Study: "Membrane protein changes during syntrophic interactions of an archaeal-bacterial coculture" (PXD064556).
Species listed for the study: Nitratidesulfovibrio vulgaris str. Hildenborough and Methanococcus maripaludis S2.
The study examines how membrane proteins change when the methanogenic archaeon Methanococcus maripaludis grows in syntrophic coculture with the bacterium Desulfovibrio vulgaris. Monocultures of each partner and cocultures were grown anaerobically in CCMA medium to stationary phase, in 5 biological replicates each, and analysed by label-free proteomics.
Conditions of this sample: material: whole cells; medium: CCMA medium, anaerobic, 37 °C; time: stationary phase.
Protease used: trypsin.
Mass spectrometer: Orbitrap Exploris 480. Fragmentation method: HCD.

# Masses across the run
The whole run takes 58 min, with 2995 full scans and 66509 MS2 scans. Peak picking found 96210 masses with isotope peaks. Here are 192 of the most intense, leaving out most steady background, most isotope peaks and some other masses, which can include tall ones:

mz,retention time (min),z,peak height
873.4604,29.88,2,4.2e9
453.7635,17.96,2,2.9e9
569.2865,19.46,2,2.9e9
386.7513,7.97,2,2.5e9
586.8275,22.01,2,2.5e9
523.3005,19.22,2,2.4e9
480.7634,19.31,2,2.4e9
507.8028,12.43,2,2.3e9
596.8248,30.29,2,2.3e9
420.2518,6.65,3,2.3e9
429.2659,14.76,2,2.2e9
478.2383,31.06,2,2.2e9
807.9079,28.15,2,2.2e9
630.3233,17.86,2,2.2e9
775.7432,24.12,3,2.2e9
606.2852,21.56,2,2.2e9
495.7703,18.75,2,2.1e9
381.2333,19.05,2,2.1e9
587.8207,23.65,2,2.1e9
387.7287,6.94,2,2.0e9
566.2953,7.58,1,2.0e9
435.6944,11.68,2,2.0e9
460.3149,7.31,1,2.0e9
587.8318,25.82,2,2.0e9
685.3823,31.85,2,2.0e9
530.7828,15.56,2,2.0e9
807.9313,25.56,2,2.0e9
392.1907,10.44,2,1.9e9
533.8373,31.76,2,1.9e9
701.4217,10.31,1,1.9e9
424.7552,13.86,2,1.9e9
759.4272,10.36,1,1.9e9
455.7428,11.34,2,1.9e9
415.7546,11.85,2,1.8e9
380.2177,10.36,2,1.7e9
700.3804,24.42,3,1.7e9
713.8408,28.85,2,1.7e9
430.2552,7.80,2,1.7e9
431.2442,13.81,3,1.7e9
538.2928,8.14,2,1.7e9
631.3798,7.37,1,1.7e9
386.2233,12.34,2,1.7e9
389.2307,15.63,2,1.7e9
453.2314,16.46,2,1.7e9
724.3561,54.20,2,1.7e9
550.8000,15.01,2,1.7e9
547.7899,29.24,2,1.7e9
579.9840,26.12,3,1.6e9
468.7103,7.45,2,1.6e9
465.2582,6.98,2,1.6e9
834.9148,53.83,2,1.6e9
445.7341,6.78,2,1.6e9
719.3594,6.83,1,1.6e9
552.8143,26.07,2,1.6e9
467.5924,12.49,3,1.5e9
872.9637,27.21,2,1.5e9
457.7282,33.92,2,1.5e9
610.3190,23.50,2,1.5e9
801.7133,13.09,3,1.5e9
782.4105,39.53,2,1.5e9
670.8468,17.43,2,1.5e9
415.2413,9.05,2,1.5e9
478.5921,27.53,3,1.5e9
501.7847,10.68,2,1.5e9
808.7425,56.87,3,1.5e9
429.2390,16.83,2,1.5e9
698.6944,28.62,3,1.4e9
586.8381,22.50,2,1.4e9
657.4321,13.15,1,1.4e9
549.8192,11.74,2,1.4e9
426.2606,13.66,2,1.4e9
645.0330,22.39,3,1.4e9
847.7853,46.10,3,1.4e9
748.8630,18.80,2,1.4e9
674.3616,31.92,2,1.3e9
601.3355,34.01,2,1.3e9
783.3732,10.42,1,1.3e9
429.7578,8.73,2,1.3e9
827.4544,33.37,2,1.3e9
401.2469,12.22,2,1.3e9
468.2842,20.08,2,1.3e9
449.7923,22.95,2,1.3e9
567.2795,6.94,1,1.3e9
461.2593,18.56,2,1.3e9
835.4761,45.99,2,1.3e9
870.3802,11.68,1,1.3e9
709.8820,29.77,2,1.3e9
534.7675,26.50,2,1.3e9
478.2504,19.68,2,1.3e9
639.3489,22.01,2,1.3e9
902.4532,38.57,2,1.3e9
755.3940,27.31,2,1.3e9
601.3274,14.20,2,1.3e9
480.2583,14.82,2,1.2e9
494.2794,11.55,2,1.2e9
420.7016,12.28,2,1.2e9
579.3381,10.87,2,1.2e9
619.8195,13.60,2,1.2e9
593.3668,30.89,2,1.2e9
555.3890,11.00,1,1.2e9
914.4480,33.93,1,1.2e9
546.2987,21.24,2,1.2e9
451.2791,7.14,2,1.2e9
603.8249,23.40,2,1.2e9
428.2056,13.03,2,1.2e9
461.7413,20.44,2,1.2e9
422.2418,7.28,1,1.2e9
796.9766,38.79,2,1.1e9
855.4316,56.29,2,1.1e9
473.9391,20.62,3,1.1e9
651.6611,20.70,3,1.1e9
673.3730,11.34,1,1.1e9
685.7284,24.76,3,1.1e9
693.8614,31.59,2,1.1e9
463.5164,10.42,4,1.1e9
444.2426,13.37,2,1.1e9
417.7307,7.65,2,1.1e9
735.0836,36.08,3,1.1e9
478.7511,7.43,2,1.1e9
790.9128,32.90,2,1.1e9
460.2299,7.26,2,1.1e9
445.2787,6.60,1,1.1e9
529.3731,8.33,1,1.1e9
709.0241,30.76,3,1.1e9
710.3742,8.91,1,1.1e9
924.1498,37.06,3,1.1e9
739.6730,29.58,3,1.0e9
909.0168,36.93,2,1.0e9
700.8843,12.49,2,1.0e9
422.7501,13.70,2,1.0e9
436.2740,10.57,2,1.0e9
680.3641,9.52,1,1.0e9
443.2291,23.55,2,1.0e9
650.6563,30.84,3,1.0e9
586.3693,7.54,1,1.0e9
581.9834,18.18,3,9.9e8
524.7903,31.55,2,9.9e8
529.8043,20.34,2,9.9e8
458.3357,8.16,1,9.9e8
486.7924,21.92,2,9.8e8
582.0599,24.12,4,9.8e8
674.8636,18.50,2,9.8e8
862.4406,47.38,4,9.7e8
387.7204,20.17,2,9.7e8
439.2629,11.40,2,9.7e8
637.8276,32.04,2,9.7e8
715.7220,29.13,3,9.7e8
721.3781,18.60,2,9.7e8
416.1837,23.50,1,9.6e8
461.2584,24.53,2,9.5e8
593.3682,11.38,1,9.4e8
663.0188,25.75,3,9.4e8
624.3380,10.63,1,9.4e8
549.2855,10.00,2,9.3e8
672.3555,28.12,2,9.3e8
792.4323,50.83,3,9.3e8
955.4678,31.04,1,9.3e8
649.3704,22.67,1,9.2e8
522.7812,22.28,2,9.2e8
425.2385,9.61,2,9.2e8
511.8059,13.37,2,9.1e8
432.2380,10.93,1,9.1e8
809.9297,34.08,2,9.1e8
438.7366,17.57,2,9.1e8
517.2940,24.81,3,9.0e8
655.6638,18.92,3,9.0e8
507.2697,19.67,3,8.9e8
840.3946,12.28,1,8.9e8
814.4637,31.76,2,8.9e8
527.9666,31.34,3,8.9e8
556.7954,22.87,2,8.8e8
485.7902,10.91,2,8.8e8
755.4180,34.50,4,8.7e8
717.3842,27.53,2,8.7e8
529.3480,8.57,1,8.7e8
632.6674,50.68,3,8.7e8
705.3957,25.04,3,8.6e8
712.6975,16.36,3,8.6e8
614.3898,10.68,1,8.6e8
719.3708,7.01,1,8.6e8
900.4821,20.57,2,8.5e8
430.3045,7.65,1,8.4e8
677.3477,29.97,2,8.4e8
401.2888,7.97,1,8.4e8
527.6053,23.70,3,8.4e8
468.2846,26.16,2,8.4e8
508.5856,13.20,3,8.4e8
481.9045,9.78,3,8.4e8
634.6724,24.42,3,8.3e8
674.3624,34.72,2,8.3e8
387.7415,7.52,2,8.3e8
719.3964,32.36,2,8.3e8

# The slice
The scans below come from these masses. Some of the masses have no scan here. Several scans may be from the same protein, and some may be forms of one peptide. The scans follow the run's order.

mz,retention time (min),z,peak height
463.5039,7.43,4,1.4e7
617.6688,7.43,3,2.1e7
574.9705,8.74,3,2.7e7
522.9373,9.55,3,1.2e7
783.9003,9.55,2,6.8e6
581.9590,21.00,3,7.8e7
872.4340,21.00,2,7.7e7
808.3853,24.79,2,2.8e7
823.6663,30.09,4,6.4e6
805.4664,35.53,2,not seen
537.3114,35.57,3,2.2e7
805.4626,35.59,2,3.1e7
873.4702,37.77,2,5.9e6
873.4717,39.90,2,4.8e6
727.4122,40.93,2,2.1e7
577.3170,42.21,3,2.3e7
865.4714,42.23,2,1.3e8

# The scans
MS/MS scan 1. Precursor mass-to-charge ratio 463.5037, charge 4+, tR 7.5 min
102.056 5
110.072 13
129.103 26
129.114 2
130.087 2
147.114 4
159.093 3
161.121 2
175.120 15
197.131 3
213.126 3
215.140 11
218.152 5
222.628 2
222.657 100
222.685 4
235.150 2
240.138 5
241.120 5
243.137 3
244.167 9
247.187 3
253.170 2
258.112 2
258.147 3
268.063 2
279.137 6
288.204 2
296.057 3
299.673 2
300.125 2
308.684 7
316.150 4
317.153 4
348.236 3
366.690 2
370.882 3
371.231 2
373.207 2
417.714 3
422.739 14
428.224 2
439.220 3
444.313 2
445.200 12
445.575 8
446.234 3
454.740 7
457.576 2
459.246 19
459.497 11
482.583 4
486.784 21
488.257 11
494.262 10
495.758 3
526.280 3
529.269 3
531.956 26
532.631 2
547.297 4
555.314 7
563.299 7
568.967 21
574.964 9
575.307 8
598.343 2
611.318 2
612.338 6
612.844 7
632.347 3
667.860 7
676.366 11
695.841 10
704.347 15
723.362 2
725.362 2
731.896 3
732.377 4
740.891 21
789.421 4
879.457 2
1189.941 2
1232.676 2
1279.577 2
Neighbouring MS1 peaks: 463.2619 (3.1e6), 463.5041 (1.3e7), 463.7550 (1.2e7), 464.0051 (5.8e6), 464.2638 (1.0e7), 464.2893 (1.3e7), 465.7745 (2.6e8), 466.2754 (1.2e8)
Peak annotations: {"175.120": "y1 +R", "444.313": "y3 +LR", "222.657": "y3^2+", "308.684": "y5^2+ +GD", "373.207": "y6^2+ +E", "422.739": "y7^2+ +V", "486.784": "y8^2+ +K", "555.314": "y9^2+ +H", "612.338": "y10^2+ +N", "676.366": "y11^2+ +Q", "740.891": "y12^2+ +E", "494.262": "y12^3+", "531.956": "y13^3+ +I", "574.964": "y14^3+ +E", "258.147": "b2 +KE", "371.231": "b3 +I", "704.347": "b12^2+", "598.343": "y5-H2O", "299.673": "y5-H2O^2+", "667.860": "y11-NH3^2+", "732.377": "y12-NH3^2+", "240.138": "b2-H2O", "241.120": "b2-NH3", "495.758": "b8-NH3^2+", "695.841": "b12-NH3^2+", "459.246": "p-NH3^4+", "215.140": "internal EI-CO", "243.137": "internal EI", "102.056": "Imm-E", "110.072": "Imm-H", "129.114": "Imm-R", "459.497": "p-NH3^4+ iso1", "612.844": "y10^2+ iso1"}
Suggested sequence: KEIEQNHKVEGDLRR (99%)
Protein: Small ribosomal subunit protein uS13 (rpsM, Q72CF7, Nitratidesulfovibrio vulgaris)

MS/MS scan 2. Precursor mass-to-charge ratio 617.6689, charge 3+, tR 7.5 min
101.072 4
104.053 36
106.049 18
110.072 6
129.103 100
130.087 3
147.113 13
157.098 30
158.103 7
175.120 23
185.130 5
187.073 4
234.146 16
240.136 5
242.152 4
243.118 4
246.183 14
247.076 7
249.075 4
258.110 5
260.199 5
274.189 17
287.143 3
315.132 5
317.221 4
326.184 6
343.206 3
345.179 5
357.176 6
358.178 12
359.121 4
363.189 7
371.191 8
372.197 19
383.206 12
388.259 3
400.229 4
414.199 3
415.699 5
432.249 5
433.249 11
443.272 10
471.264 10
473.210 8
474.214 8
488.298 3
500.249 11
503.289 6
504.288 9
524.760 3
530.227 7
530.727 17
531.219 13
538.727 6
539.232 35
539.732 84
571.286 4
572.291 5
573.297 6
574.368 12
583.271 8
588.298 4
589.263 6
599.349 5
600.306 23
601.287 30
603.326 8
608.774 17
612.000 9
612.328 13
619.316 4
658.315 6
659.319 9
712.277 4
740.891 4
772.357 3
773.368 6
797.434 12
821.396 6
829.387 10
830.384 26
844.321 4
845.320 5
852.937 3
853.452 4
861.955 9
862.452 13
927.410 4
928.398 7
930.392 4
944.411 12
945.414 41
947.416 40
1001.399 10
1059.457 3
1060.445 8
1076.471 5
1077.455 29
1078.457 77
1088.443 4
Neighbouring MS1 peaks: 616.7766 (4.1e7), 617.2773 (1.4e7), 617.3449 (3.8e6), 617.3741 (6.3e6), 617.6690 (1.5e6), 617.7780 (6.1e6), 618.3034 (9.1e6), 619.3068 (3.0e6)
Peak annotations: {"175.120": "y1 +R", "740.891": "y12^2+", "797.434": "y13^2+ +I", "861.955": "y14^2+ +E", "240.136": "b2-H2O", "612.000": "p-NH3^3+", "101.072": "Imm-Q", "110.072": "Imm-H", "862.452": "y14^2+ iso1"}
Suggested sequence: KEIEQNHKVEGDLRR (90%)
Protein: Small ribosomal subunit protein uS13 (rpsM, Q72CF7, Nitratidesulfovibrio vulgaris)
Looks chimeric with: GVMDGNSAHESK (2+, m/z 616.28): y1 147.113, b2 157.098, y2 234.146, y3 363.189, y4 500.249, y5 571.286, y8 829.387, y9 944.411

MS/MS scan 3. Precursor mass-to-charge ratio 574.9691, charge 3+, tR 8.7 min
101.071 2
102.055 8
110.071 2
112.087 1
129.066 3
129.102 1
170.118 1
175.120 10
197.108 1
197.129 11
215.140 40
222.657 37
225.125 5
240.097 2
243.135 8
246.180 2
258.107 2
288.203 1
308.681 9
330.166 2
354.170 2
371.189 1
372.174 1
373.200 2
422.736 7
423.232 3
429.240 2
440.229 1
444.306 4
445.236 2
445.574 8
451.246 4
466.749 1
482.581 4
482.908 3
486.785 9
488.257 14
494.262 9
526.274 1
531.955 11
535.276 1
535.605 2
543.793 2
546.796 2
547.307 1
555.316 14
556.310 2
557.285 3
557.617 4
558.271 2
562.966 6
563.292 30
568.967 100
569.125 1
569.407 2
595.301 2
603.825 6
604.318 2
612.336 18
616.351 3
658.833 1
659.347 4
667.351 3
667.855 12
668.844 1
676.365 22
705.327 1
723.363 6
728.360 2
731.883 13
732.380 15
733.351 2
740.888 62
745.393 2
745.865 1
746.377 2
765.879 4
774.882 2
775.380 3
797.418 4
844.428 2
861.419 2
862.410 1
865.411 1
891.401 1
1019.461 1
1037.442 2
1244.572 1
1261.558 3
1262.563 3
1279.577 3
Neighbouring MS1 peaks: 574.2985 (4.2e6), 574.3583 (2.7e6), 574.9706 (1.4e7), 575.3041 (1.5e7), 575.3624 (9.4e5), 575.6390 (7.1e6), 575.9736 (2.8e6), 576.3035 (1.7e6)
Compared with scan 2, this peptide measures about 128.10 Da lighter. Shared peaks include scan 2's y1, y12^2+ and y13^2+.
Peak annotations: {"175.120": "y1 +R", "444.306": "y3 +LR", "222.657": "y3^2+", "616.351": "y5 +GD", "308.681": "y5^2+", "745.393": "y6 +E", "373.200": "y6^2+", "422.736": "y7^2+ +V", "486.785": "y8^2+ +K", "555.316": "y9^2+ +H", "612.336": "y10^2+ +N", "676.365": "y11^2+ +Q", "451.246": "y11^3+", "740.888": "y12^2+ +E", "494.262": "y12^3+", "797.418": "y13^2+ +I", "531.955": "y13^3+", "243.135": "b2 +EI", "372.174": "b3 +E", "728.360": "y6-NH3", "546.796": "y9-NH3^2+", "603.825": "y10-NH3^2+", "667.351": "y11-H2O^2+", "667.855": "y11-NH3^2+", "731.883": "y12-H2O^2+", "732.380": "y12-NH3^2+", "225.125": "b2-H2O", "354.170": "b3-H2O", "861.419": "b7-H2O", "862.410": "b7-NH3", "1262.563": "b11-NH3", "765.879": "b13-H2O^2+", "102.055": "a1", "215.140": "a2", "568.967": "p-H2O^3+", "101.071": "Imm-Q", "110.071": "Imm-H", "112.087": "Imm-R-NH3"}
Suggested sequence: EIEQNHKVEGDLRR (99%)
Protein: Small ribosomal subunit protein uS13 (rpsM, Q72CF7, Nitratidesulfovibrio vulgaris)

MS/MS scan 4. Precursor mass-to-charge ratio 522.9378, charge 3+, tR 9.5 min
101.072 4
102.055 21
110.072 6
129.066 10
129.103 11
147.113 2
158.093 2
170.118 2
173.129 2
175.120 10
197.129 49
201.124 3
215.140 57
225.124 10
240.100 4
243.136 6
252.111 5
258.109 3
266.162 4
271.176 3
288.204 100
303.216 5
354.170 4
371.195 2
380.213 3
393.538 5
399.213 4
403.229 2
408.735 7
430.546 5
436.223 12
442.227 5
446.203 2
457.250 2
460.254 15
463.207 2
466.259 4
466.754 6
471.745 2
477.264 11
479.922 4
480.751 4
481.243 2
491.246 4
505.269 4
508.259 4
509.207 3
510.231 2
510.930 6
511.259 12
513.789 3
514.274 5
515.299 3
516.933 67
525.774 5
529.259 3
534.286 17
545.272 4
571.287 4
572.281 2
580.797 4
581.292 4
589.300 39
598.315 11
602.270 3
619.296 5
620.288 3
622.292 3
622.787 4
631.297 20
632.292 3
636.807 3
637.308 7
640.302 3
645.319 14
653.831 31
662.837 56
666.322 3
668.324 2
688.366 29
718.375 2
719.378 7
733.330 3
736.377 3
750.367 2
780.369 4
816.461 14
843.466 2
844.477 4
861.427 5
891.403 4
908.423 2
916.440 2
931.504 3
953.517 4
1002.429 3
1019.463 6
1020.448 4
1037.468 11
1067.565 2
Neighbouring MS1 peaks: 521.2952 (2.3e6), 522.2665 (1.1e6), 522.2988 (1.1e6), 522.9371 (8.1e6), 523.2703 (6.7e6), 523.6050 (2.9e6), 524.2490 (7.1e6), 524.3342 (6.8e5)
Against scan 3, this peptide measures about 156.09 Da lighter. The peaks in common include that scan's b2 and y1. Shifted by that mass, divided by the ion's charge: scan 3's y3 to 288.204 (y2 here), y5 to 460.254 (y4 here), y6 to 589.300 (y5 here), y8^2+ to 408.735 (y7^2+ here), y9^2+ to 477.264 (y8^2+ here).
Peak annotations: {"175.120": "y1 +R", "288.204": "y2 +L", "403.229": "y3 +D", "460.254": "y4 +G", "589.300": "y5 +E", "688.366": "y6 +V", "816.461": "y7 +K", "408.735": "y7^2+", "953.517": "y8 +H", "477.264": "y8^2+", "1067.565": "y9 +N", "534.286": "y9^2+", "598.315": "y10^2+ +Q", "399.213": "y10^3+", "662.837": "y11^2+ +E", "442.227": "y11^3+", "719.378": "y12^2+ +I", "479.922": "y12^3+", "243.136": "b2 +EI", "640.302": "b11^2+", "158.093": "y1-NH3", "271.176": "y2-NH3", "571.287": "y5-H2O", "525.774": "y9-NH3^2+", "653.831": "y11-H2O^2+", "225.124": "b2-H2O", "354.170": "b3-H2O", "733.330": "b6-H2O", "861.427": "b7-H2O", "480.751": "b8-H2O^2+", "481.243": "b8-NH3^2+", "545.272": "b9-H2O^2+", "631.297": "b11-H2O^2+", "102.055": "a1", "215.140": "a2", "516.933": "p-H2O^3+", "240.100": "internal EQ-H2O", "252.111": "internal NH", "258.109": "internal EQ", "266.162": "internal HK", "371.195": "internal IEQ", "101.072": "Imm-Q", "110.072": "Imm-H"}
Suggested sequence: EIEQNHKVEGDLR (99%)
Protein: Small ribosomal subunit protein uS13 (rpsM, Q72CF7, Nitratidesulfovibrio vulgaris)

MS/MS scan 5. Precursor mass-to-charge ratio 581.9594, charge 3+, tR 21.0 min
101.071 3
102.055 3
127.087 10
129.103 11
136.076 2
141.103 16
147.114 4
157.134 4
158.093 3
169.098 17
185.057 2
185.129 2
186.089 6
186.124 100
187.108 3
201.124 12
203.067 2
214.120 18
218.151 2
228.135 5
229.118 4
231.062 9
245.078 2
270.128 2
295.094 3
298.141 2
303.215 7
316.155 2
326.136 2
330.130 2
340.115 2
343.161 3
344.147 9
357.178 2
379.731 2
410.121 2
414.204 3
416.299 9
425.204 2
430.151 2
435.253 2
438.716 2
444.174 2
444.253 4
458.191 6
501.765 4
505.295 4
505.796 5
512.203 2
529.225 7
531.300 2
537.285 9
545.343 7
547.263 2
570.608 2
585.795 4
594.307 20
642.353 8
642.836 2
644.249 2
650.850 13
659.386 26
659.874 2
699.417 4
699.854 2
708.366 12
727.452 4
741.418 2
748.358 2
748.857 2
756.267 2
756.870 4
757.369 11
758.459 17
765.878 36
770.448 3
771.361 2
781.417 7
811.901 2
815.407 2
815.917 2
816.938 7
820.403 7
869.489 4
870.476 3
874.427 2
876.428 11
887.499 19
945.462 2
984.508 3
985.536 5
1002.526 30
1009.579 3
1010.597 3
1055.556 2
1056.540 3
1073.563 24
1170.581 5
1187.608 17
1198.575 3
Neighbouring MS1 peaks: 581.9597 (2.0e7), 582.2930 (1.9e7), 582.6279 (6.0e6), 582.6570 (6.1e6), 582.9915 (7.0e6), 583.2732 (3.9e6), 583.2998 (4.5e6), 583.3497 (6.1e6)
Peak annotations: {"147.114": "y1 +K", "303.215": "y2 +R", "416.299": "y3 +I", "545.343": "y4 +E", "659.386": "y5 +N", "758.459": "y6 +V", "379.731": "y6^2+", "887.499": "y7 +E", "444.253": "y7^2+", "1002.526": "y8 +D", "501.765": "y8^2+", "1073.563": "y9 +A", "537.285": "y9^2+", "1187.608": "y10 +N", "594.307": "y10^2+", "650.850": "y11^2+ +L", "708.366": "y12^2+ +D", "765.878": "y13^2+ +D", "815.407": "y14^2+ +V", "214.120": "b2 +NV", "444.174": "b4 +DD", "129.103": "y1-H2O", "642.353": "y5-NH3", "869.489": "y7-H2O", "870.476": "y7-NH3", "984.508": "y8-H2O", "1055.556": "y9-H2O", "1056.540": "y9-NH3", "1170.581": "y10-NH3", "585.795": "y10-NH3^2+", "699.854": "y12-NH3^2+", "756.870": "y13-H2O^2+", "757.369": "y13-NH3^2+", "186.124": "a2", "158.093": "internal NA-CO", "186.089": "internal NA", "201.124": "internal DL-CO", "203.067": "internal DD-CO", "228.135": "internal LN", "229.118": "internal DL", "231.062": "internal DD", "245.078": "internal DE", "330.130": "internal VDD", "343.161": "internal DLN", "344.147": "internal DDL", "357.178": "internal NEI", "458.191": "internal DDLN", "102.055": "Imm-E"}
Suggested sequence: NVDDLNADEVNEIRK (99%)
Protein: Small ribosomal subunit protein uS13 (rpsM, Q72CF7, Nitratidesulfovibrio vulgaris)

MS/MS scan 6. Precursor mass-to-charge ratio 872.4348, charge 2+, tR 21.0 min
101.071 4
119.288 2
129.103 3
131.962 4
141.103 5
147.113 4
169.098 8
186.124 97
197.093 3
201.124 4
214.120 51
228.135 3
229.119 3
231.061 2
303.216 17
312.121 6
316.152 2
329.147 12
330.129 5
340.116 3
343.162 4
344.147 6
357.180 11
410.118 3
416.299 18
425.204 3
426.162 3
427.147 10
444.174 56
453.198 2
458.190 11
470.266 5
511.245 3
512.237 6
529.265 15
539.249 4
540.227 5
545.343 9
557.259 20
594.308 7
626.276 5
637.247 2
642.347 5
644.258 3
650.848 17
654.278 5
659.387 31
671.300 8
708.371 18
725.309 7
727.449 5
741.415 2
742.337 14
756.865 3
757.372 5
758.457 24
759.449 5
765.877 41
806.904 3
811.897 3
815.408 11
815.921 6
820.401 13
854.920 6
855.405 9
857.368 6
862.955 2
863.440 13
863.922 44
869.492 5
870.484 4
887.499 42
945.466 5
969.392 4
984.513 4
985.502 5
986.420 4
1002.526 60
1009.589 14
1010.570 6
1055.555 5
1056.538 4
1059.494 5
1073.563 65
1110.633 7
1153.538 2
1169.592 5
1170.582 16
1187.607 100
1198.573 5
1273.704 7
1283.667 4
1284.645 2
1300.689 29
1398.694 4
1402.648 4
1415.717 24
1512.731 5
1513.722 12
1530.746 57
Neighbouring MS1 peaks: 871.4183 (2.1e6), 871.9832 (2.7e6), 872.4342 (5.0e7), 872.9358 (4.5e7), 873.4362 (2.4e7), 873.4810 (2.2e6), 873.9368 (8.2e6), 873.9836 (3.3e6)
The same neutral mass as scan 5, in a different charge state and at about the same time. Recurring here: scan 5's y7, y8, y9, y10, y10^2+, y11^2+, y13^2+ and y14^2+.
Peak annotations: {"147.113": "y1 +K", "303.216": "y2 +R", "416.299": "y3 +I", "545.343": "y4 +E", "659.387": "y5 +N", "758.457": "y6 +V", "887.499": "y7 +E", "1002.526": "y8 +D", "1073.563": "y9 +A", "1187.607": "y10 +N", "594.308": "y10^2+", "1300.689": "y11 +L", "650.848": "y11^2+", "1415.717": "y12 +D", "1530.746": "y13 +D", "765.877": "y13^2+", "815.408": "y14^2+ +V", "214.120": "b2 +NV", "329.147": "b3 +D", "444.174": "b4 +D", "557.259": "b5 +L", "671.300": "b6 +N", "742.337": "b7 +A", "857.368": "b8 +D", "986.420": "b9 +E", "129.103": "y1-H2O", "869.492": "y7-H2O", "984.513": "y8-H2O", "985.502": "y8-NH3", "1055.555": "y9-H2O", "1056.538": "y9-NH3", "1169.592": "y10-H2O", "1170.582": "y10-NH3", "1283.667": "y11-NH3", "1398.694": "y12-NH3", "1512.731": "y13-H2O", "1513.722": "y13-NH3", "756.865": "y13-H2O^2+", "806.904": "y14-NH3^2+", "197.093": "b2-NH3", "312.121": "b3-NH3", "426.162": "b4-H2O", "427.147": "b4-NH3", "539.249": "b5-H2O", "540.227": "b5-NH3", "654.278": "b6-NH3", "725.309": "b7-NH3", "969.392": "b9-NH3", "186.124": "a2", "529.265": "a5", "863.922": "p-NH3^2+", "201.124": "internal DL-CO", "228.135": "internal LN", "229.119": "internal DL", "231.061": "internal DD", "330.129": "internal VDD", "343.162": "internal DLN", "344.147": "internal DDL", "357.180": "internal NEI", "458.190": "internal DDLN", "757.372": "y13-H2O^2+ iso1"}
Suggested sequence: NVDDLNADEVNEIRK (99%)
Protein: Small ribosomal subunit protein uS13 (rpsM, Q72CF7, Nitratidesulfovibrio vulgaris)

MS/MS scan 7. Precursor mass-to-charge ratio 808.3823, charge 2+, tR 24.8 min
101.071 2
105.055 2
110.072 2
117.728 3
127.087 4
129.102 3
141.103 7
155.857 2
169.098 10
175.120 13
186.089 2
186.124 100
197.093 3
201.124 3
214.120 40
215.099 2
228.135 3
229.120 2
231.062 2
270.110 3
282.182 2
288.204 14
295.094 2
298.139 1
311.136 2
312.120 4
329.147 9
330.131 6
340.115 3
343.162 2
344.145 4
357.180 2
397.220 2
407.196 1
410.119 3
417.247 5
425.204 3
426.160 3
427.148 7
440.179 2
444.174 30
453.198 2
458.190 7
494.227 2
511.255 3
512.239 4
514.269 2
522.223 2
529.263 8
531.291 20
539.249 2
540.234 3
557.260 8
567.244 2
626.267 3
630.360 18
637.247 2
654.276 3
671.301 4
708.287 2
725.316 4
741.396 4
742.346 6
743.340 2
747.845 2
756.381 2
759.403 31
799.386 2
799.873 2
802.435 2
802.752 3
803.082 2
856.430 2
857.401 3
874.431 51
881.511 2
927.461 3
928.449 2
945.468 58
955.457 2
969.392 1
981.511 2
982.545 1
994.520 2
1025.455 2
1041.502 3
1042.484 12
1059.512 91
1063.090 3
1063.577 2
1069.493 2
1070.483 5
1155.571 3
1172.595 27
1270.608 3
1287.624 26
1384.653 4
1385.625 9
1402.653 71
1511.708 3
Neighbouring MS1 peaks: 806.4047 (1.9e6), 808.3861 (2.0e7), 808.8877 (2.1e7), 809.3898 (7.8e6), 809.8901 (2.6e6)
Compared with scan 6, the neutral mass is about 128.11 Da lighter. The peaks in common include scan 6's b2, b3, b4, b5, b6 and b7. Shifted by that mass: that scan's y4 to 417.247 (y3 here), y5 to 531.291 (y4 here), y6 to 630.360 (y5 here), y7 to 759.403 (y6 here), y8 to 874.431 (y7 here).
Peak annotations: {"175.120": "y1 +R", "288.204": "y2 +I", "417.247": "y3 +E", "531.291": "y4 +N", "630.360": "y5 +V", "759.403": "y6 +E", "874.431": "y7 +D", "945.468": "y8 +A", "1059.512": "y9 +N", "1172.595": "y10 +L", "1287.624": "y11 +D", "1402.653": "y12 +D", "214.120": "b2 +NV", "329.147": "b3 +D", "444.174": "b4 +D", "557.260": "b5 +L", "671.301": "b6 +N", "742.346": "b7 +A", "514.269": "y4-NH3", "741.396": "y6-H2O", "857.401": "y7-NH3", "927.461": "y8-H2O", "928.449": "y8-NH3", "1041.502": "y9-H2O", "1042.484": "y9-NH3", "1155.571": "y10-NH3", "1270.608": "y11-NH3", "1384.653": "y12-H2O", "1385.625": "y12-NH3", "197.093": "b2-NH3", "311.136": "b3-H2O", "312.120": "b3-NH3", "426.160": "b4-H2O", "427.148": "b4-NH3", "539.249": "b5-H2O", "540.234": "b5-NH3", "654.276": "b6-NH3", "725.316": "b7-NH3", "969.392": "b9-NH3", "186.124": "a2", "529.263": "a5", "799.386": "p-H2O^2+", "799.873": "p-NH3^2+", "186.089": "internal NA", "201.124": "internal DL-CO", "228.135": "internal LN", "229.120": "internal DL", "231.062": "internal DD", "330.131": "internal VDD", "343.162": "internal DLN", "344.145": "internal DDL", "357.180": "internal NEI", "458.190": "internal DDLN"}
Suggested sequence: NVDDLNADEVNEIR (99%)
Protein: Small ribosomal subunit protein uS13 (rpsM, Q72CF7, Nitratidesulfovibrio vulgaris)

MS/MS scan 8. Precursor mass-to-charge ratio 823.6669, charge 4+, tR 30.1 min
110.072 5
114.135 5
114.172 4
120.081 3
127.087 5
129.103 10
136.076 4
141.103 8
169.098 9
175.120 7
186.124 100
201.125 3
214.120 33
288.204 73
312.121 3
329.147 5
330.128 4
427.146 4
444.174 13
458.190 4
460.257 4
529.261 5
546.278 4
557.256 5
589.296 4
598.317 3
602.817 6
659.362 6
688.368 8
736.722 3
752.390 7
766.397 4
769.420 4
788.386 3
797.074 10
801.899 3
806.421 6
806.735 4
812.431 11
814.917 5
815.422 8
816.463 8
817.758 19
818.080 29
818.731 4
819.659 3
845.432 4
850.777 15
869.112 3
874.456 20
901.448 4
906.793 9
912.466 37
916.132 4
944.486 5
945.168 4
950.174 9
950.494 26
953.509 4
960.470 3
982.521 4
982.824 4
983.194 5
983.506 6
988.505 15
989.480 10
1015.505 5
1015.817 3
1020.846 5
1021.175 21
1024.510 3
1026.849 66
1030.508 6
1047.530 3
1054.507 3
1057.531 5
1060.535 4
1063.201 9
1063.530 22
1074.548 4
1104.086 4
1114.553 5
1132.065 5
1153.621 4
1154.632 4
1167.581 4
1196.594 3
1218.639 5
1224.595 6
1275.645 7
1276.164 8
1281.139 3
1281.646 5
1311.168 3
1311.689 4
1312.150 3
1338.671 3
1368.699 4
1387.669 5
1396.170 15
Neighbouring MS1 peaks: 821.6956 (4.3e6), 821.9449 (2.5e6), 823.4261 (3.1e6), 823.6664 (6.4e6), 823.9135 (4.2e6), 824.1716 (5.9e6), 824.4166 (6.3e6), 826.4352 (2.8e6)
Relative to scan 5, the neutral mass is about 1547.78 Da heavier. Recurring here: scan 5's b2 and b4. Moved by the same mass, divided by the ion's charge: that scan's y6^2+ to 1153.621 (y19^2+ here), y8^2+ to 1275.645 (y21^2+ here), y9^2+ to 1311.168 (y22^2+ here).
Peak annotations: {"175.120": "y1 +R", "288.204": "y2 +L", "460.257": "y4 +GD", "589.296": "y5 +E", "688.368": "y6 +V", "816.463": "y7 +K", "953.509": "y8 +H", "598.317": "y10^2+ +QN", "1104.086": "y18^2+", "1153.621": "y19^2+ +V", "769.420": "y19^3+", "812.431": "y20^3+ +E", "1275.645": "y21^2+ +D", "850.777": "y21^3+", "1311.168": "y22^2+ +A", "874.456": "y22^3+", "912.466": "y23^3+ +N", "950.174": "y24^3+ +L", "988.505": "y25^3+ +D", "1026.849": "y26^3+ +D", "214.120": "b2 +NV", "329.147": "b3 +D", "444.174": "b4 +D", "557.256": "b5 +L", "312.121": "b3-NH3", "427.146": "b4-NH3", "186.124": "a2", "529.261": "a5", "330.128": "internal VDD", "458.190": "internal DDLN", "110.072": "Imm-H"}
Suggested sequence: NVDDLNADEVNEIRKEIEQNHKVEGDLR (99%)
Protein: Small ribosomal subunit protein uS13 (rpsM, Q72CF7, Nitratidesulfovibrio vulgaris)

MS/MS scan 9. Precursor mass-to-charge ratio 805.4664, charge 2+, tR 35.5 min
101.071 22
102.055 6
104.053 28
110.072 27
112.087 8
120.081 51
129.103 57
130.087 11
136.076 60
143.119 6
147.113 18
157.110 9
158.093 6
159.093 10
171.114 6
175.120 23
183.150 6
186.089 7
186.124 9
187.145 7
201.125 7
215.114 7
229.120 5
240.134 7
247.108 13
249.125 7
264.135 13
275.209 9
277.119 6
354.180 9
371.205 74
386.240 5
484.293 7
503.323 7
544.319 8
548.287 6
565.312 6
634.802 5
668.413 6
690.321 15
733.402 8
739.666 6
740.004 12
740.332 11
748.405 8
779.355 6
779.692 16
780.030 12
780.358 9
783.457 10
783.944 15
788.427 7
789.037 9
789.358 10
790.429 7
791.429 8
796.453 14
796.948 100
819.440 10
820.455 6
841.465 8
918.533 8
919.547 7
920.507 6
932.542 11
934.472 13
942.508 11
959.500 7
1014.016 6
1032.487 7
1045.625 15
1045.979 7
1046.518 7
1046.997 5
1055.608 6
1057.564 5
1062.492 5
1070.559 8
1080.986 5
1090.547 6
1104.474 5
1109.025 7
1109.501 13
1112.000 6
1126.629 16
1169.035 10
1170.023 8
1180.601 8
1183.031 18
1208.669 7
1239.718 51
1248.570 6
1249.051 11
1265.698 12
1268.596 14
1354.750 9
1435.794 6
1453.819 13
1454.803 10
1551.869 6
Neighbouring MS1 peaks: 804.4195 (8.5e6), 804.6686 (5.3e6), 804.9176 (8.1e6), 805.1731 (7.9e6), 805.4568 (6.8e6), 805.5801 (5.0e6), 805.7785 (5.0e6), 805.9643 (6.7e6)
Peak annotations: {"175.120": "y1 +R", "565.312": "y5", "841.465": "y7 +YI", "942.508": "y8 +T", "1055.608": "y9 +L", "1126.629": "y10 +A", "1239.718": "y11 +I", "1354.750": "y12 +D", "1453.819": "y13 +V", "371.205": "b3 +RVD", "484.293": "b4 +I", "668.413": "b6 +AL", "1208.669": "b10", "1265.698": "b11 +G", "1435.794": "b13 +IG", "157.110": "y1-H2O", "158.093": "y1-NH3", "215.114": "y2-NH3", "548.287": "y5-NH3", "354.180": "b3-NH3", "796.453": "p-H2O^2+", "796.948": "p-NH3^2+", "112.087": "Imm-R-NH3", "136.076": "Imm-Y"}
Suggested sequence: RVDIALTYIYGIGR (99%)
Protein: Small ribosomal subunit protein uS13 (rpsM, Q72CF7, Nitratidesulfovibrio vulgaris)

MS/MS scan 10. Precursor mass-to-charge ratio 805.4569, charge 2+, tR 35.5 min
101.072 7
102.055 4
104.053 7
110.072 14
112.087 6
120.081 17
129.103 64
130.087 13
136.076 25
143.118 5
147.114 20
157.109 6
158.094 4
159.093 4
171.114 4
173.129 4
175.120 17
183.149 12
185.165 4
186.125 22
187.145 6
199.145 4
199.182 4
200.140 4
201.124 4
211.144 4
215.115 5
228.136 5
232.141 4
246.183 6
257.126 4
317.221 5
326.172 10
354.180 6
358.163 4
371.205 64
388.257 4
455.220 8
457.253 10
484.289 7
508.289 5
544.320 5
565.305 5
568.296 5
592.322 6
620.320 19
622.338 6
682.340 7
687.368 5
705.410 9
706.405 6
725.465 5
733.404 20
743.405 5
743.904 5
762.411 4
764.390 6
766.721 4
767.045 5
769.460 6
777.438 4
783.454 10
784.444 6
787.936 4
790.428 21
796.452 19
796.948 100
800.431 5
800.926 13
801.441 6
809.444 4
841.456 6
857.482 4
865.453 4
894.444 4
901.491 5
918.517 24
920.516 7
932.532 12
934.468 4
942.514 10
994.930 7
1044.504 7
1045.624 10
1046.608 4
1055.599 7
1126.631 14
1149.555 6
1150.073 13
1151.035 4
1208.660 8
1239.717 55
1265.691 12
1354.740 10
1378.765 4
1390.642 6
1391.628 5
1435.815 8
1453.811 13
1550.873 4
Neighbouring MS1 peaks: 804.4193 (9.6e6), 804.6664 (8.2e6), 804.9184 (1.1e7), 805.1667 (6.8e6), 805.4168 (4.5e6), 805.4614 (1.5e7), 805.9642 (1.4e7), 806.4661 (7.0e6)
Same precursor as scan 9 and at about the same time. Shared peaks include that scan's y5, y7, y8, y9, y10, y11, y12 and y13.
Peak annotations: {"175.120": "y1 +R", "232.141": "y2 +G", "565.305": "y5 +YGI", "841.456": "y7 +YI", "942.514": "y8 +T", "1055.599": "y9 +L", "1126.631": "y10 +A", "1239.717": "y11 +I", "1354.740": "y12 +D", "1453.811": "y13 +V", "371.205": "b3 +RVD", "484.289": "b4 +I", "769.460": "b7 +ALT", "932.532": "b8 +Y", "1045.624": "b9 +I", "1208.660": "b10 +Y", "1265.691": "b11 +G", "1378.765": "b12 +I", "1435.815": "b13 +G", "157.109": "y1-H2O", "158.094": "y1-NH3", "215.115": "y2-NH3", "354.180": "b3-NH3", "796.452": "p-H2O^2+", "796.948": "p-NH3^2+", "143.118": "internal GI-CO", "171.114": "internal GI", "228.136": "internal GIG", "112.087": "Imm-R-NH3", "136.076": "Imm-Y"}
Suggested sequence: RVDIALTYIYGIGR (90%)
Protein: Small ribosomal subunit protein uS13 (rpsM, Q72CF7, Nitratidesulfovibrio vulgaris)

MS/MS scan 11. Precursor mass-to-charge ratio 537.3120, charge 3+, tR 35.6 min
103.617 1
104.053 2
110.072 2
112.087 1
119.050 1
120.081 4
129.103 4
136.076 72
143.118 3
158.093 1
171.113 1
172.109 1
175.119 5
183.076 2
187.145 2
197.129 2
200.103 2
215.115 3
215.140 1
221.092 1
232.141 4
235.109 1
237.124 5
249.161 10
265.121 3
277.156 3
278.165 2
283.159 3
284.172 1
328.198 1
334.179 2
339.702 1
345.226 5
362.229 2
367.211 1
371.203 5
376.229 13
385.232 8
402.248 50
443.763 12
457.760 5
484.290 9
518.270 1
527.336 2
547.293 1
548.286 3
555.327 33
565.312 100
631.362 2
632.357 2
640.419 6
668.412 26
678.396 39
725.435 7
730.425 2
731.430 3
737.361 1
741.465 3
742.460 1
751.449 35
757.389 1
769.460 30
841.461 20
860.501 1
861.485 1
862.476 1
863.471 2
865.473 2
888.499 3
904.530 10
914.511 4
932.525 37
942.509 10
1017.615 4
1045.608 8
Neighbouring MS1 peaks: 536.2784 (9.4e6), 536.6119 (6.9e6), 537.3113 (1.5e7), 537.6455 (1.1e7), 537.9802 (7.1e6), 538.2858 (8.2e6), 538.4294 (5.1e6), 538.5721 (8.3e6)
Same neutral mass as scan 9, in a different charge state and at about the same time. Shared peaks include scan 9's b3, b4, b6, y1, y5, y7 and y8.
Peak annotations: {"175.119": "y1 +R", "232.141": "y2 +G", "345.226": "y3 +I", "402.248": "y4 +G", "565.312": "y5 +Y", "283.159": "y5^2+", "678.396": "y6 +I", "339.702": "y6^2+", "841.461": "y7 +Y", "942.509": "y8 +T", "371.203": "b3 +RVD", "484.290": "b4 +I", "555.327": "b5 +A", "278.165": "b5^2+", "668.412": "b6 +L", "769.460": "b7 +T", "385.232": "b7^2+", "932.525": "b8 +Y", "1045.608": "b9 +I", "158.093": "y1-NH3", "215.115": "y2-NH3", "328.198": "y3-NH3", "548.286": "y5-NH3", "120.081": "b2-NH3^2+", "751.449": "b7-H2O", "376.229": "b7-H2O^2+", "914.511": "b8-H2O", "457.760": "b8-H2O^2+", "640.419": "a6", "741.465": "a7", "904.530": "a8", "1017.615": "a9", "143.118": "internal GI-CO", "171.113": "internal GI", "187.145": "internal LT-CO", "197.129": "internal LT-H2O", "215.140": "internal LT", "221.092": "internal YG", "237.124": "internal TY-CO", "249.161": "internal YI-CO", "265.121": "internal TY", "277.156": "internal YI", "334.179": "internal IYG", "112.087": "Imm-R-NH3", "136.076": "Imm-Y"}
Suggested sequence: RVDIALTYIYGIGR (99%)
Protein: Small ribosomal subunit protein uS13 (rpsM, Q72CF7, Nitratidesulfovibrio vulgaris)

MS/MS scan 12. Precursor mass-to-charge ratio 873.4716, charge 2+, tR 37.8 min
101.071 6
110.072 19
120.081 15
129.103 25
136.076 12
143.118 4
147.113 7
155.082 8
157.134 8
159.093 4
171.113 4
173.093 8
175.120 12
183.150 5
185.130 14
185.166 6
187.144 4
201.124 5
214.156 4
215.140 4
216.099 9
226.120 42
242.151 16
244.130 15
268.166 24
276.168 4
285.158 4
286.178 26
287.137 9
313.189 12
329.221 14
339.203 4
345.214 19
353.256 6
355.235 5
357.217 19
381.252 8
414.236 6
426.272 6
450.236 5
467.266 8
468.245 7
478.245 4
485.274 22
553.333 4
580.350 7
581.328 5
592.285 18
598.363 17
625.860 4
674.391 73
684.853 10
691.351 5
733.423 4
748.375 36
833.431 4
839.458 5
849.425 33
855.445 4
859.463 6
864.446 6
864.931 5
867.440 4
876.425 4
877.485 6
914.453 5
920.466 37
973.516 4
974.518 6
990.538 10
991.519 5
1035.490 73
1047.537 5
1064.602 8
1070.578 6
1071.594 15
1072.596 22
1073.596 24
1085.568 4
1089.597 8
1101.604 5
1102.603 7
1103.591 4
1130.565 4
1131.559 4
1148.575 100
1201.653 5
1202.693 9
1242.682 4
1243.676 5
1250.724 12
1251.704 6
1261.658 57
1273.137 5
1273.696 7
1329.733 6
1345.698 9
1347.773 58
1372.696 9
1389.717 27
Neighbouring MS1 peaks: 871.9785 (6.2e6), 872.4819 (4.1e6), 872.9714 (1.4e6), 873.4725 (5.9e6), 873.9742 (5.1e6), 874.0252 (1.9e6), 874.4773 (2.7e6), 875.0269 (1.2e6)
Peak annotations: {"175.120": "y1 +R", "276.168": "y2 +T", "478.245": "y3 +W[Oxidation]", "592.285": "y4 +N", "691.351": "y5 +V", "748.375": "y6 +G", "849.425": "y7 +T", "920.466": "y8 +A", "1035.490": "y9 +D", "1148.575": "y10 +L", "1261.658": "y11 +I", "1389.717": "y12 +Q", "173.093": "b2 +AT", "244.130": "b3 +A", "357.217": "b4 +L", "485.274": "b5 +Q", "598.363": "b6 +I", "1130.565": "y10-H2O", "1131.559": "y10-NH3", "1372.696": "y12-NH3", "155.082": "b2-H2O", "226.120": "b3-H2O", "339.203": "b4-H2O", "467.266": "b5-H2O", "468.245": "b5-NH3", "580.350": "b6-H2O", "581.328": "b6-NH3", "329.221": "a4", "157.134": "internal AL-CO", "185.130": "internal AL", "214.156": "internal LQ-CO", "242.151": "internal LQ", "268.166": "internal TAL-H2O", "286.178": "internal TAL", "313.189": "internal ALQ", "355.235": "internal LQI", "414.236": "internal TALQ", "426.272": "internal ALQI", "101.071": "Imm-Q", "159.093": "Imm-W"}
Suggested sequence: ATALQILDATGVNW[Oxidation]TR (90%)
Protein: Small ribosomal subunit protein uS13 (rpsM, Q72CF7, Nitratidesulfovibrio vulgaris)

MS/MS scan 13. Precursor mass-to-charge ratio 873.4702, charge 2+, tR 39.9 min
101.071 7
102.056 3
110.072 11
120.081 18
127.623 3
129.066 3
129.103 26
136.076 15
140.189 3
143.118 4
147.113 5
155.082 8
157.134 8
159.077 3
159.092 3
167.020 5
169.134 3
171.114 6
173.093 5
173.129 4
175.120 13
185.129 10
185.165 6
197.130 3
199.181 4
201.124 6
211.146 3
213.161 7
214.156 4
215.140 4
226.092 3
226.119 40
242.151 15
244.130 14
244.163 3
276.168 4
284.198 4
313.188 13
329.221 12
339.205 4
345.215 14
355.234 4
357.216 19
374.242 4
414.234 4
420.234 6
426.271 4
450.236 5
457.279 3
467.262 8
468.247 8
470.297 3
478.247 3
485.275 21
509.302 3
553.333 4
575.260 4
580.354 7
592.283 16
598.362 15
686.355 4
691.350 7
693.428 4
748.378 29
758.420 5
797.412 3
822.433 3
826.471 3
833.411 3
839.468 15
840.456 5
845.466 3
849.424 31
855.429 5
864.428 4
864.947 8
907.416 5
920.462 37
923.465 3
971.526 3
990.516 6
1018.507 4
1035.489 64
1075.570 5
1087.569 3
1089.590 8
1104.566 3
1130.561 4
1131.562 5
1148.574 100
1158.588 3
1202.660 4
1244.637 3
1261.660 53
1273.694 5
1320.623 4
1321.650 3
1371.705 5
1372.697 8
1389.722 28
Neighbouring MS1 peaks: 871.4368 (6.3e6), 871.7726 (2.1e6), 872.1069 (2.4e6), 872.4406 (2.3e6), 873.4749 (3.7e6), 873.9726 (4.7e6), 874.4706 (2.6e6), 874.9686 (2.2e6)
Same precursor as scan 12, but 2 min later. Recurring here: that scan's y5, y6, y7, y8, y9, y10, y11 and y12.
Peak annotations: {"175.120": "y1 +R", "276.168": "y2 +T", "478.247": "y3 +W[Oxidation]", "592.283": "y4 +N", "691.350": "y5 +V", "748.378": "y6 +G", "849.424": "y7 +T", "920.462": "y8 +A", "1035.489": "y9 +D", "1148.574": "y10 +L", "1261.660": "y11 +I", "1389.722": "y12 +Q", "173.093": "b2 +AT", "244.130": "b3 +A", "357.216": "b4 +L", "485.275": "b5 +Q", "598.362": "b6 +I", "826.471": "b8 +LD", "575.260": "y4-NH3", "1130.561": "y10-H2O", "1244.637": "y11-NH3", "1371.705": "y12-H2O", "1372.697": "y12-NH3", "686.355": "y12-H2O^2+", "155.082": "b2-H2O", "226.119": "b3-H2O", "339.205": "b4-H2O", "467.262": "b5-H2O", "468.247": "b5-NH3", "580.354": "b6-H2O", "693.428": "b7-H2O", "329.221": "a4", "457.279": "a5", "864.947": "p-NH3^2+", "157.134": "internal AL-CO", "159.077": "internal TG", "185.129": "internal AL", "214.156": "internal LQ-CO", "242.151": "internal LQ", "313.188": "internal ALQ", "355.234": "internal LQI", "414.234": "internal TALQ", "426.271": "internal ALQI", "101.071": "Imm-Q", "159.092": "Imm-W", "1131.562": "y10-H2O iso1"}
Suggested sequence: ATALQILDATGVNW[Oxidation]TR (90%)
Protein: Small ribosomal subunit protein uS13 (rpsM, Q72CF7, Nitratidesulfovibrio vulgaris)

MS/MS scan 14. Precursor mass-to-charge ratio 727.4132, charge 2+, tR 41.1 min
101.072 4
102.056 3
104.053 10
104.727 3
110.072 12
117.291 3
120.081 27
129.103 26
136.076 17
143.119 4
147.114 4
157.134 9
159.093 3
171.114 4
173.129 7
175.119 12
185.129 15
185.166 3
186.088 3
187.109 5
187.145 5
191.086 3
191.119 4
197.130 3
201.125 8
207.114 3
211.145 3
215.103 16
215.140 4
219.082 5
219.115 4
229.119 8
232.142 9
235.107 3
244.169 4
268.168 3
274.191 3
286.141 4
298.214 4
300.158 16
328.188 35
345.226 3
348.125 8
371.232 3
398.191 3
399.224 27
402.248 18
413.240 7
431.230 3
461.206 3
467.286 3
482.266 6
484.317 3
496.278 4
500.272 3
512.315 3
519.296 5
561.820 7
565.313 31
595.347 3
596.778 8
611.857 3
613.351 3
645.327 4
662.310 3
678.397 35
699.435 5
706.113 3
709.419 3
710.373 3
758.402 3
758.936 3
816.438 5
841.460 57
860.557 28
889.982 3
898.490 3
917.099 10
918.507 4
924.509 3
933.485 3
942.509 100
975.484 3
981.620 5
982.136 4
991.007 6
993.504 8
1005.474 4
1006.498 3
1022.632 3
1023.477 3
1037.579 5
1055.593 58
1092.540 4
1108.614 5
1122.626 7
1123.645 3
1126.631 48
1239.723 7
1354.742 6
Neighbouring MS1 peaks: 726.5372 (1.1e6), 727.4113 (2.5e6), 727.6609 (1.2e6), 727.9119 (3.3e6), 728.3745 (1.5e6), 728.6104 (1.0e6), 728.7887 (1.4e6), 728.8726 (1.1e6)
Compared with scan 10, this peptide measures about 156.09 Da lighter. Recurring here: scan 10's y2, y5, y7, y8, y9, y10, y11 and y12.
Peak annotations: {"175.119": "y1 +R", "232.142": "y2 +G", "345.226": "y3 +I", "402.248": "y4 +G", "565.313": "y5 +Y", "678.397": "y6 +I", "841.460": "y7 +Y", "942.509": "y8 +T", "1055.593": "y9 +L", "1126.631": "y10 +A", "1239.723": "y11 +I", "1354.742": "y12 +D", "215.103": "b2 +VD", "328.188": "b3 +I", "399.224": "b4 +A", "512.315": "b5 +L", "1037.579": "y9-H2O", "519.296": "y9-H2O^2+", "1108.614": "y10-H2O", "595.347": "b6-H2O", "187.109": "a2", "371.232": "a4", "484.317": "a5", "143.119": "internal GI-CO", "157.134": "internal IA-CO", "171.114": "internal GI", "185.129": "internal IA", "187.145": "internal LT-CO", "197.130": "internal LT-H2O", "201.125": "internal DI-CO", "215.140": "internal LT", "229.119": "internal DI", "298.214": "internal IAL", "300.158": "internal DIA", "413.240": "internal DIAL", "136.076": "Imm-Y"}
Suggested sequence: VDIALTYIYGIGR (99%)
Protein: Small ribosomal subunit protein uS13 (rpsM, Q72CF7, Nitratidesulfovibrio vulgaris)

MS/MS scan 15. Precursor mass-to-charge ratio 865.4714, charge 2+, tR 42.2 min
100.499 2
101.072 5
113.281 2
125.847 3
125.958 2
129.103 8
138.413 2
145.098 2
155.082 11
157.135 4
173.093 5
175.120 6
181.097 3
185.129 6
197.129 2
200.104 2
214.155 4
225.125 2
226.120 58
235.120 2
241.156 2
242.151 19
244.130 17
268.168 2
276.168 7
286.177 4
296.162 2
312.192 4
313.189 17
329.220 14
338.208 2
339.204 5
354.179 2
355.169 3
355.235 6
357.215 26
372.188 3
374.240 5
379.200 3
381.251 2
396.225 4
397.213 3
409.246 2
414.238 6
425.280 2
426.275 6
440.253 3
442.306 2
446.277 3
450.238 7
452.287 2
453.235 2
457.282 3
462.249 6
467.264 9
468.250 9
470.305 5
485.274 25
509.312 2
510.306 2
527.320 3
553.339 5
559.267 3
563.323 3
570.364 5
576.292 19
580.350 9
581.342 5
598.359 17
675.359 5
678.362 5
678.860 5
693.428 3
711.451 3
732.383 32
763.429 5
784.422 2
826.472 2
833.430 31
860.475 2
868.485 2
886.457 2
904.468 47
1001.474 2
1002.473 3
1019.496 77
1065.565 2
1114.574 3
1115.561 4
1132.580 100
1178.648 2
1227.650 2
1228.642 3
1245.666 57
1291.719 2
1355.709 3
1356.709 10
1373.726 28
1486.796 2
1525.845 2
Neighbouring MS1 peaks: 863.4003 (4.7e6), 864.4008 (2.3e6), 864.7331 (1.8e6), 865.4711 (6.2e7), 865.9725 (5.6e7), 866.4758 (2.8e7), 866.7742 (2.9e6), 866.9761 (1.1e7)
Relative to scan 13, the neutral mass is about 16.00 Da lighter. Recurring here: scan 13's b2, b3, b4, b5, b6, b8, y1 and y2. Moved by the same mass: scan 13's y3 to 462.249, y4 to 576.292, y5 to 675.359, y6 to 732.383, y7 to 833.430.
Peak annotations: {"175.120": "y1 +R", "276.168": "y2 +T", "462.249": "y3 +W", "576.292": "y4 +N", "675.359": "y5 +V", "732.383": "y6 +G", "833.430": "y7 +T", "904.468": "y8 +A", "1019.496": "y9 +D", "1132.580": "y10 +L", "1245.666": "y11 +I", "1373.726": "y12 +Q", "1486.796": "y13 +L", "173.093": "b2 +AT", "244.130": "b3 +A", "357.215": "b4 +L", "485.274": "b5 +Q", "598.359": "b6 +I", "826.472": "b8 +LD", "559.267": "y4-NH3", "886.457": "y8-H2O", "1002.473": "y9-NH3", "1114.574": "y10-H2O", "1115.561": "y10-NH3", "1227.650": "y11-H2O", "1228.642": "y11-NH3", "1355.709": "y12-H2O", "1356.709": "y12-NH3", "678.362": "y12-H2O^2+", "155.082": "b2-H2O", "226.120": "b3-H2O", "339.204": "b4-H2O", "467.264": "b5-H2O", "468.250": "b5-NH3", "580.350": "b6-H2O", "693.428": "b7-H2O", "145.098": "a2", "329.220": "a4", "457.282": "a5", "570.364": "a6", "157.135": "internal AL-CO", "185.129": "internal AL", "214.155": "internal LQ-CO", "242.151": "internal LQ", "268.168": "internal TAL-H2O", "286.177": "internal TAL", "313.189": "internal ALQ", "355.235": "internal LQI", "372.188": "internal TGVN", "414.238": "internal TALQ", "426.275": "internal ALQI", "101.072": "Imm-Q", "678.860": "y12-H2O^2+ iso1"}
Suggested sequence: ATALQILDATGVNWTR (99%)
Protein: Small ribosomal subunit protein uS13 (rpsM, Q72CF7, Nitratidesulfovibrio vulgaris)

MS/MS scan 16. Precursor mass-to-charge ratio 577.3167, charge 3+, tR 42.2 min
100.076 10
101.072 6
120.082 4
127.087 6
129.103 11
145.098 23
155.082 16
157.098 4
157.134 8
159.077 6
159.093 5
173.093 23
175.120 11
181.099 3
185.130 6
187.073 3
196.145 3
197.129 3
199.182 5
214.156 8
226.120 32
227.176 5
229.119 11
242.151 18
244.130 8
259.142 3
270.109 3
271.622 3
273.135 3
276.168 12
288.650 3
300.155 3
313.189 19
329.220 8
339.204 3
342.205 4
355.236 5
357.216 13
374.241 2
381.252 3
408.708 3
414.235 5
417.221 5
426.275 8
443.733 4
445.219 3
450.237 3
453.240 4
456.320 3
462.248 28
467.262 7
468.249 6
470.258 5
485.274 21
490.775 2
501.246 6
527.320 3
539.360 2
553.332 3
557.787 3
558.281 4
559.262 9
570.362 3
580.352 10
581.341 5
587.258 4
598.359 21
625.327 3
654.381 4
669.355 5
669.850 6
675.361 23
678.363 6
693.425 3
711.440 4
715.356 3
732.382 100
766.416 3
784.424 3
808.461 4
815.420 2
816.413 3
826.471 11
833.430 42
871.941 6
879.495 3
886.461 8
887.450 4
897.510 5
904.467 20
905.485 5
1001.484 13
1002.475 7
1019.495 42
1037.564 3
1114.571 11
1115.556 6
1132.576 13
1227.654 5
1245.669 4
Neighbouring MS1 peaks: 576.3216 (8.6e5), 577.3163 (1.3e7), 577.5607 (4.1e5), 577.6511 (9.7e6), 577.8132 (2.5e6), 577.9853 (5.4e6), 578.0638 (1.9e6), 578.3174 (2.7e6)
The same neutral mass as scan 15, in a different charge state and at about the same time. Recurring here: that scan's y3, y5, y6, y7, y8, y9, y10 and y11.
Peak annotations: {"175.120": "y1 +R", "276.168": "y2 +T", "462.248": "y3 +W", "288.650": "y4^2+ +N", "675.361": "y5 +V", "732.382": "y6 +G", "833.430": "y7 +T", "417.221": "y7^2+", "904.467": "y8 +A", "1019.495": "y9 +D", "1132.576": "y10 +L", "1245.669": "y11 +I", "173.093": "b2 +AT", "244.130": "b3 +A", "357.216": "b4 +L", "485.274": "b5 +Q", "598.359": "b6 +I", "711.440": "b7 +L", "826.471": "b8 +D", "897.510": "b9 +A", "259.142": "y2-NH3", "445.219": "y3-NH3", "558.281": "y4-H2O", "559.262": "y4-NH3", "715.356": "y6-NH3", "815.420": "y7-H2O", "408.708": "y7-NH3^2+", "886.461": "y8-H2O", "887.450": "y8-NH3", "443.733": "y8-H2O^2+", "1001.484": "y9-H2O", "1002.475": "y9-NH3", "501.246": "y9-H2O^2+", "1114.571": "y10-H2O", "1115.556": "y10-NH3", "557.787": "y10-H2O^2+", "1227.654": "y11-H2O", "678.363": "y12-H2O^2+", "155.082": "b2-H2O", "226.120": "b3-H2O", "339.204": "b4-H2O", "467.262": "b5-H2O", "468.249": "b5-NH3", "580.352": "b6-H2O", "808.461": "b8-H2O", "879.495": "b9-H2O", "1037.564": "b11-H2O", "145.098": "a2", "329.220": "a4", "570.362": "a6", "129.103": "internal GV-CO", "157.098": "internal GV", "157.134": "internal AL-CO", "159.077": "internal TG", "185.130": "internal AL", "187.073": "internal DA", "199.182": "internal IL-CO", "214.156": "internal LQ-CO", "227.176": "internal IL", "229.119": "internal LD", "242.151": "internal LQ", "300.155": "internal LDA", "313.189": "internal ALQ", "342.205": "internal ILD", "355.236": "internal LQI", "414.235": "internal TALQ", "426.275": "internal ALQI", "101.072": "Imm-Q", "159.093": "Imm-W"}
Suggested sequence: ATALQILDATGVNWTR (99%)
Protein: Small ribosomal subunit protein uS13 (rpsM, Q72CF7, Nitratidesulfovibrio vulgaris)

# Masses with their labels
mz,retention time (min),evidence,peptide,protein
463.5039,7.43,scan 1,KEIEQNHKVEGDLRR,rpsM
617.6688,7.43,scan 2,KEIEQNHKVEGDLRR,rpsM
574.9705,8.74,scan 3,EIEQNHKVEGDLRR,rpsM
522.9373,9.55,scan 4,EIEQNHKVEGDLR,rpsM
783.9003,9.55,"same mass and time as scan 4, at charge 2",EIEQNHKVEGDLR,rpsM
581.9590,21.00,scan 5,NVDDLNADEVNEIRK,rpsM
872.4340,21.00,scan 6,NVDDLNADEVNEIRK,rpsM
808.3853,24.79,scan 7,NVDDLNADEVNEIR,rpsM
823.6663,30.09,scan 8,NVDDLNADEVNEIRKEIEQNHKVEGDLR,rpsM
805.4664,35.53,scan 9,RVDIALTYIYGIGR,rpsM
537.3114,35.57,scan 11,RVDIALTYIYGIGR,rpsM
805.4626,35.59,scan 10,RVDIALTYIYGIGR,rpsM
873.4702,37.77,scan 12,ATALQILDATGVNW[Oxidation]TR,rpsM
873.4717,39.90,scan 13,ATALQILDATGVNW[Oxidation]TR,rpsM
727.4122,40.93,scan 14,VDIALTYIYGIGR,rpsM
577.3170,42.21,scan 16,ATALQILDATGVNWTR,rpsM
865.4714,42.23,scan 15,ATALQILDATGVNWTR,rpsM

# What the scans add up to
- Scans 1, 2, 3, 4, 5, 6, 7, 8, 9, 10, 11, 12, 13, 14, 15 and 16: 9 peptides of Small ribosomal subunit protein uS13 (rpsM, Q72CF7, Nitratidesulfovibrio vulgaris). These scans cover residues 14-72 of its 122 residues.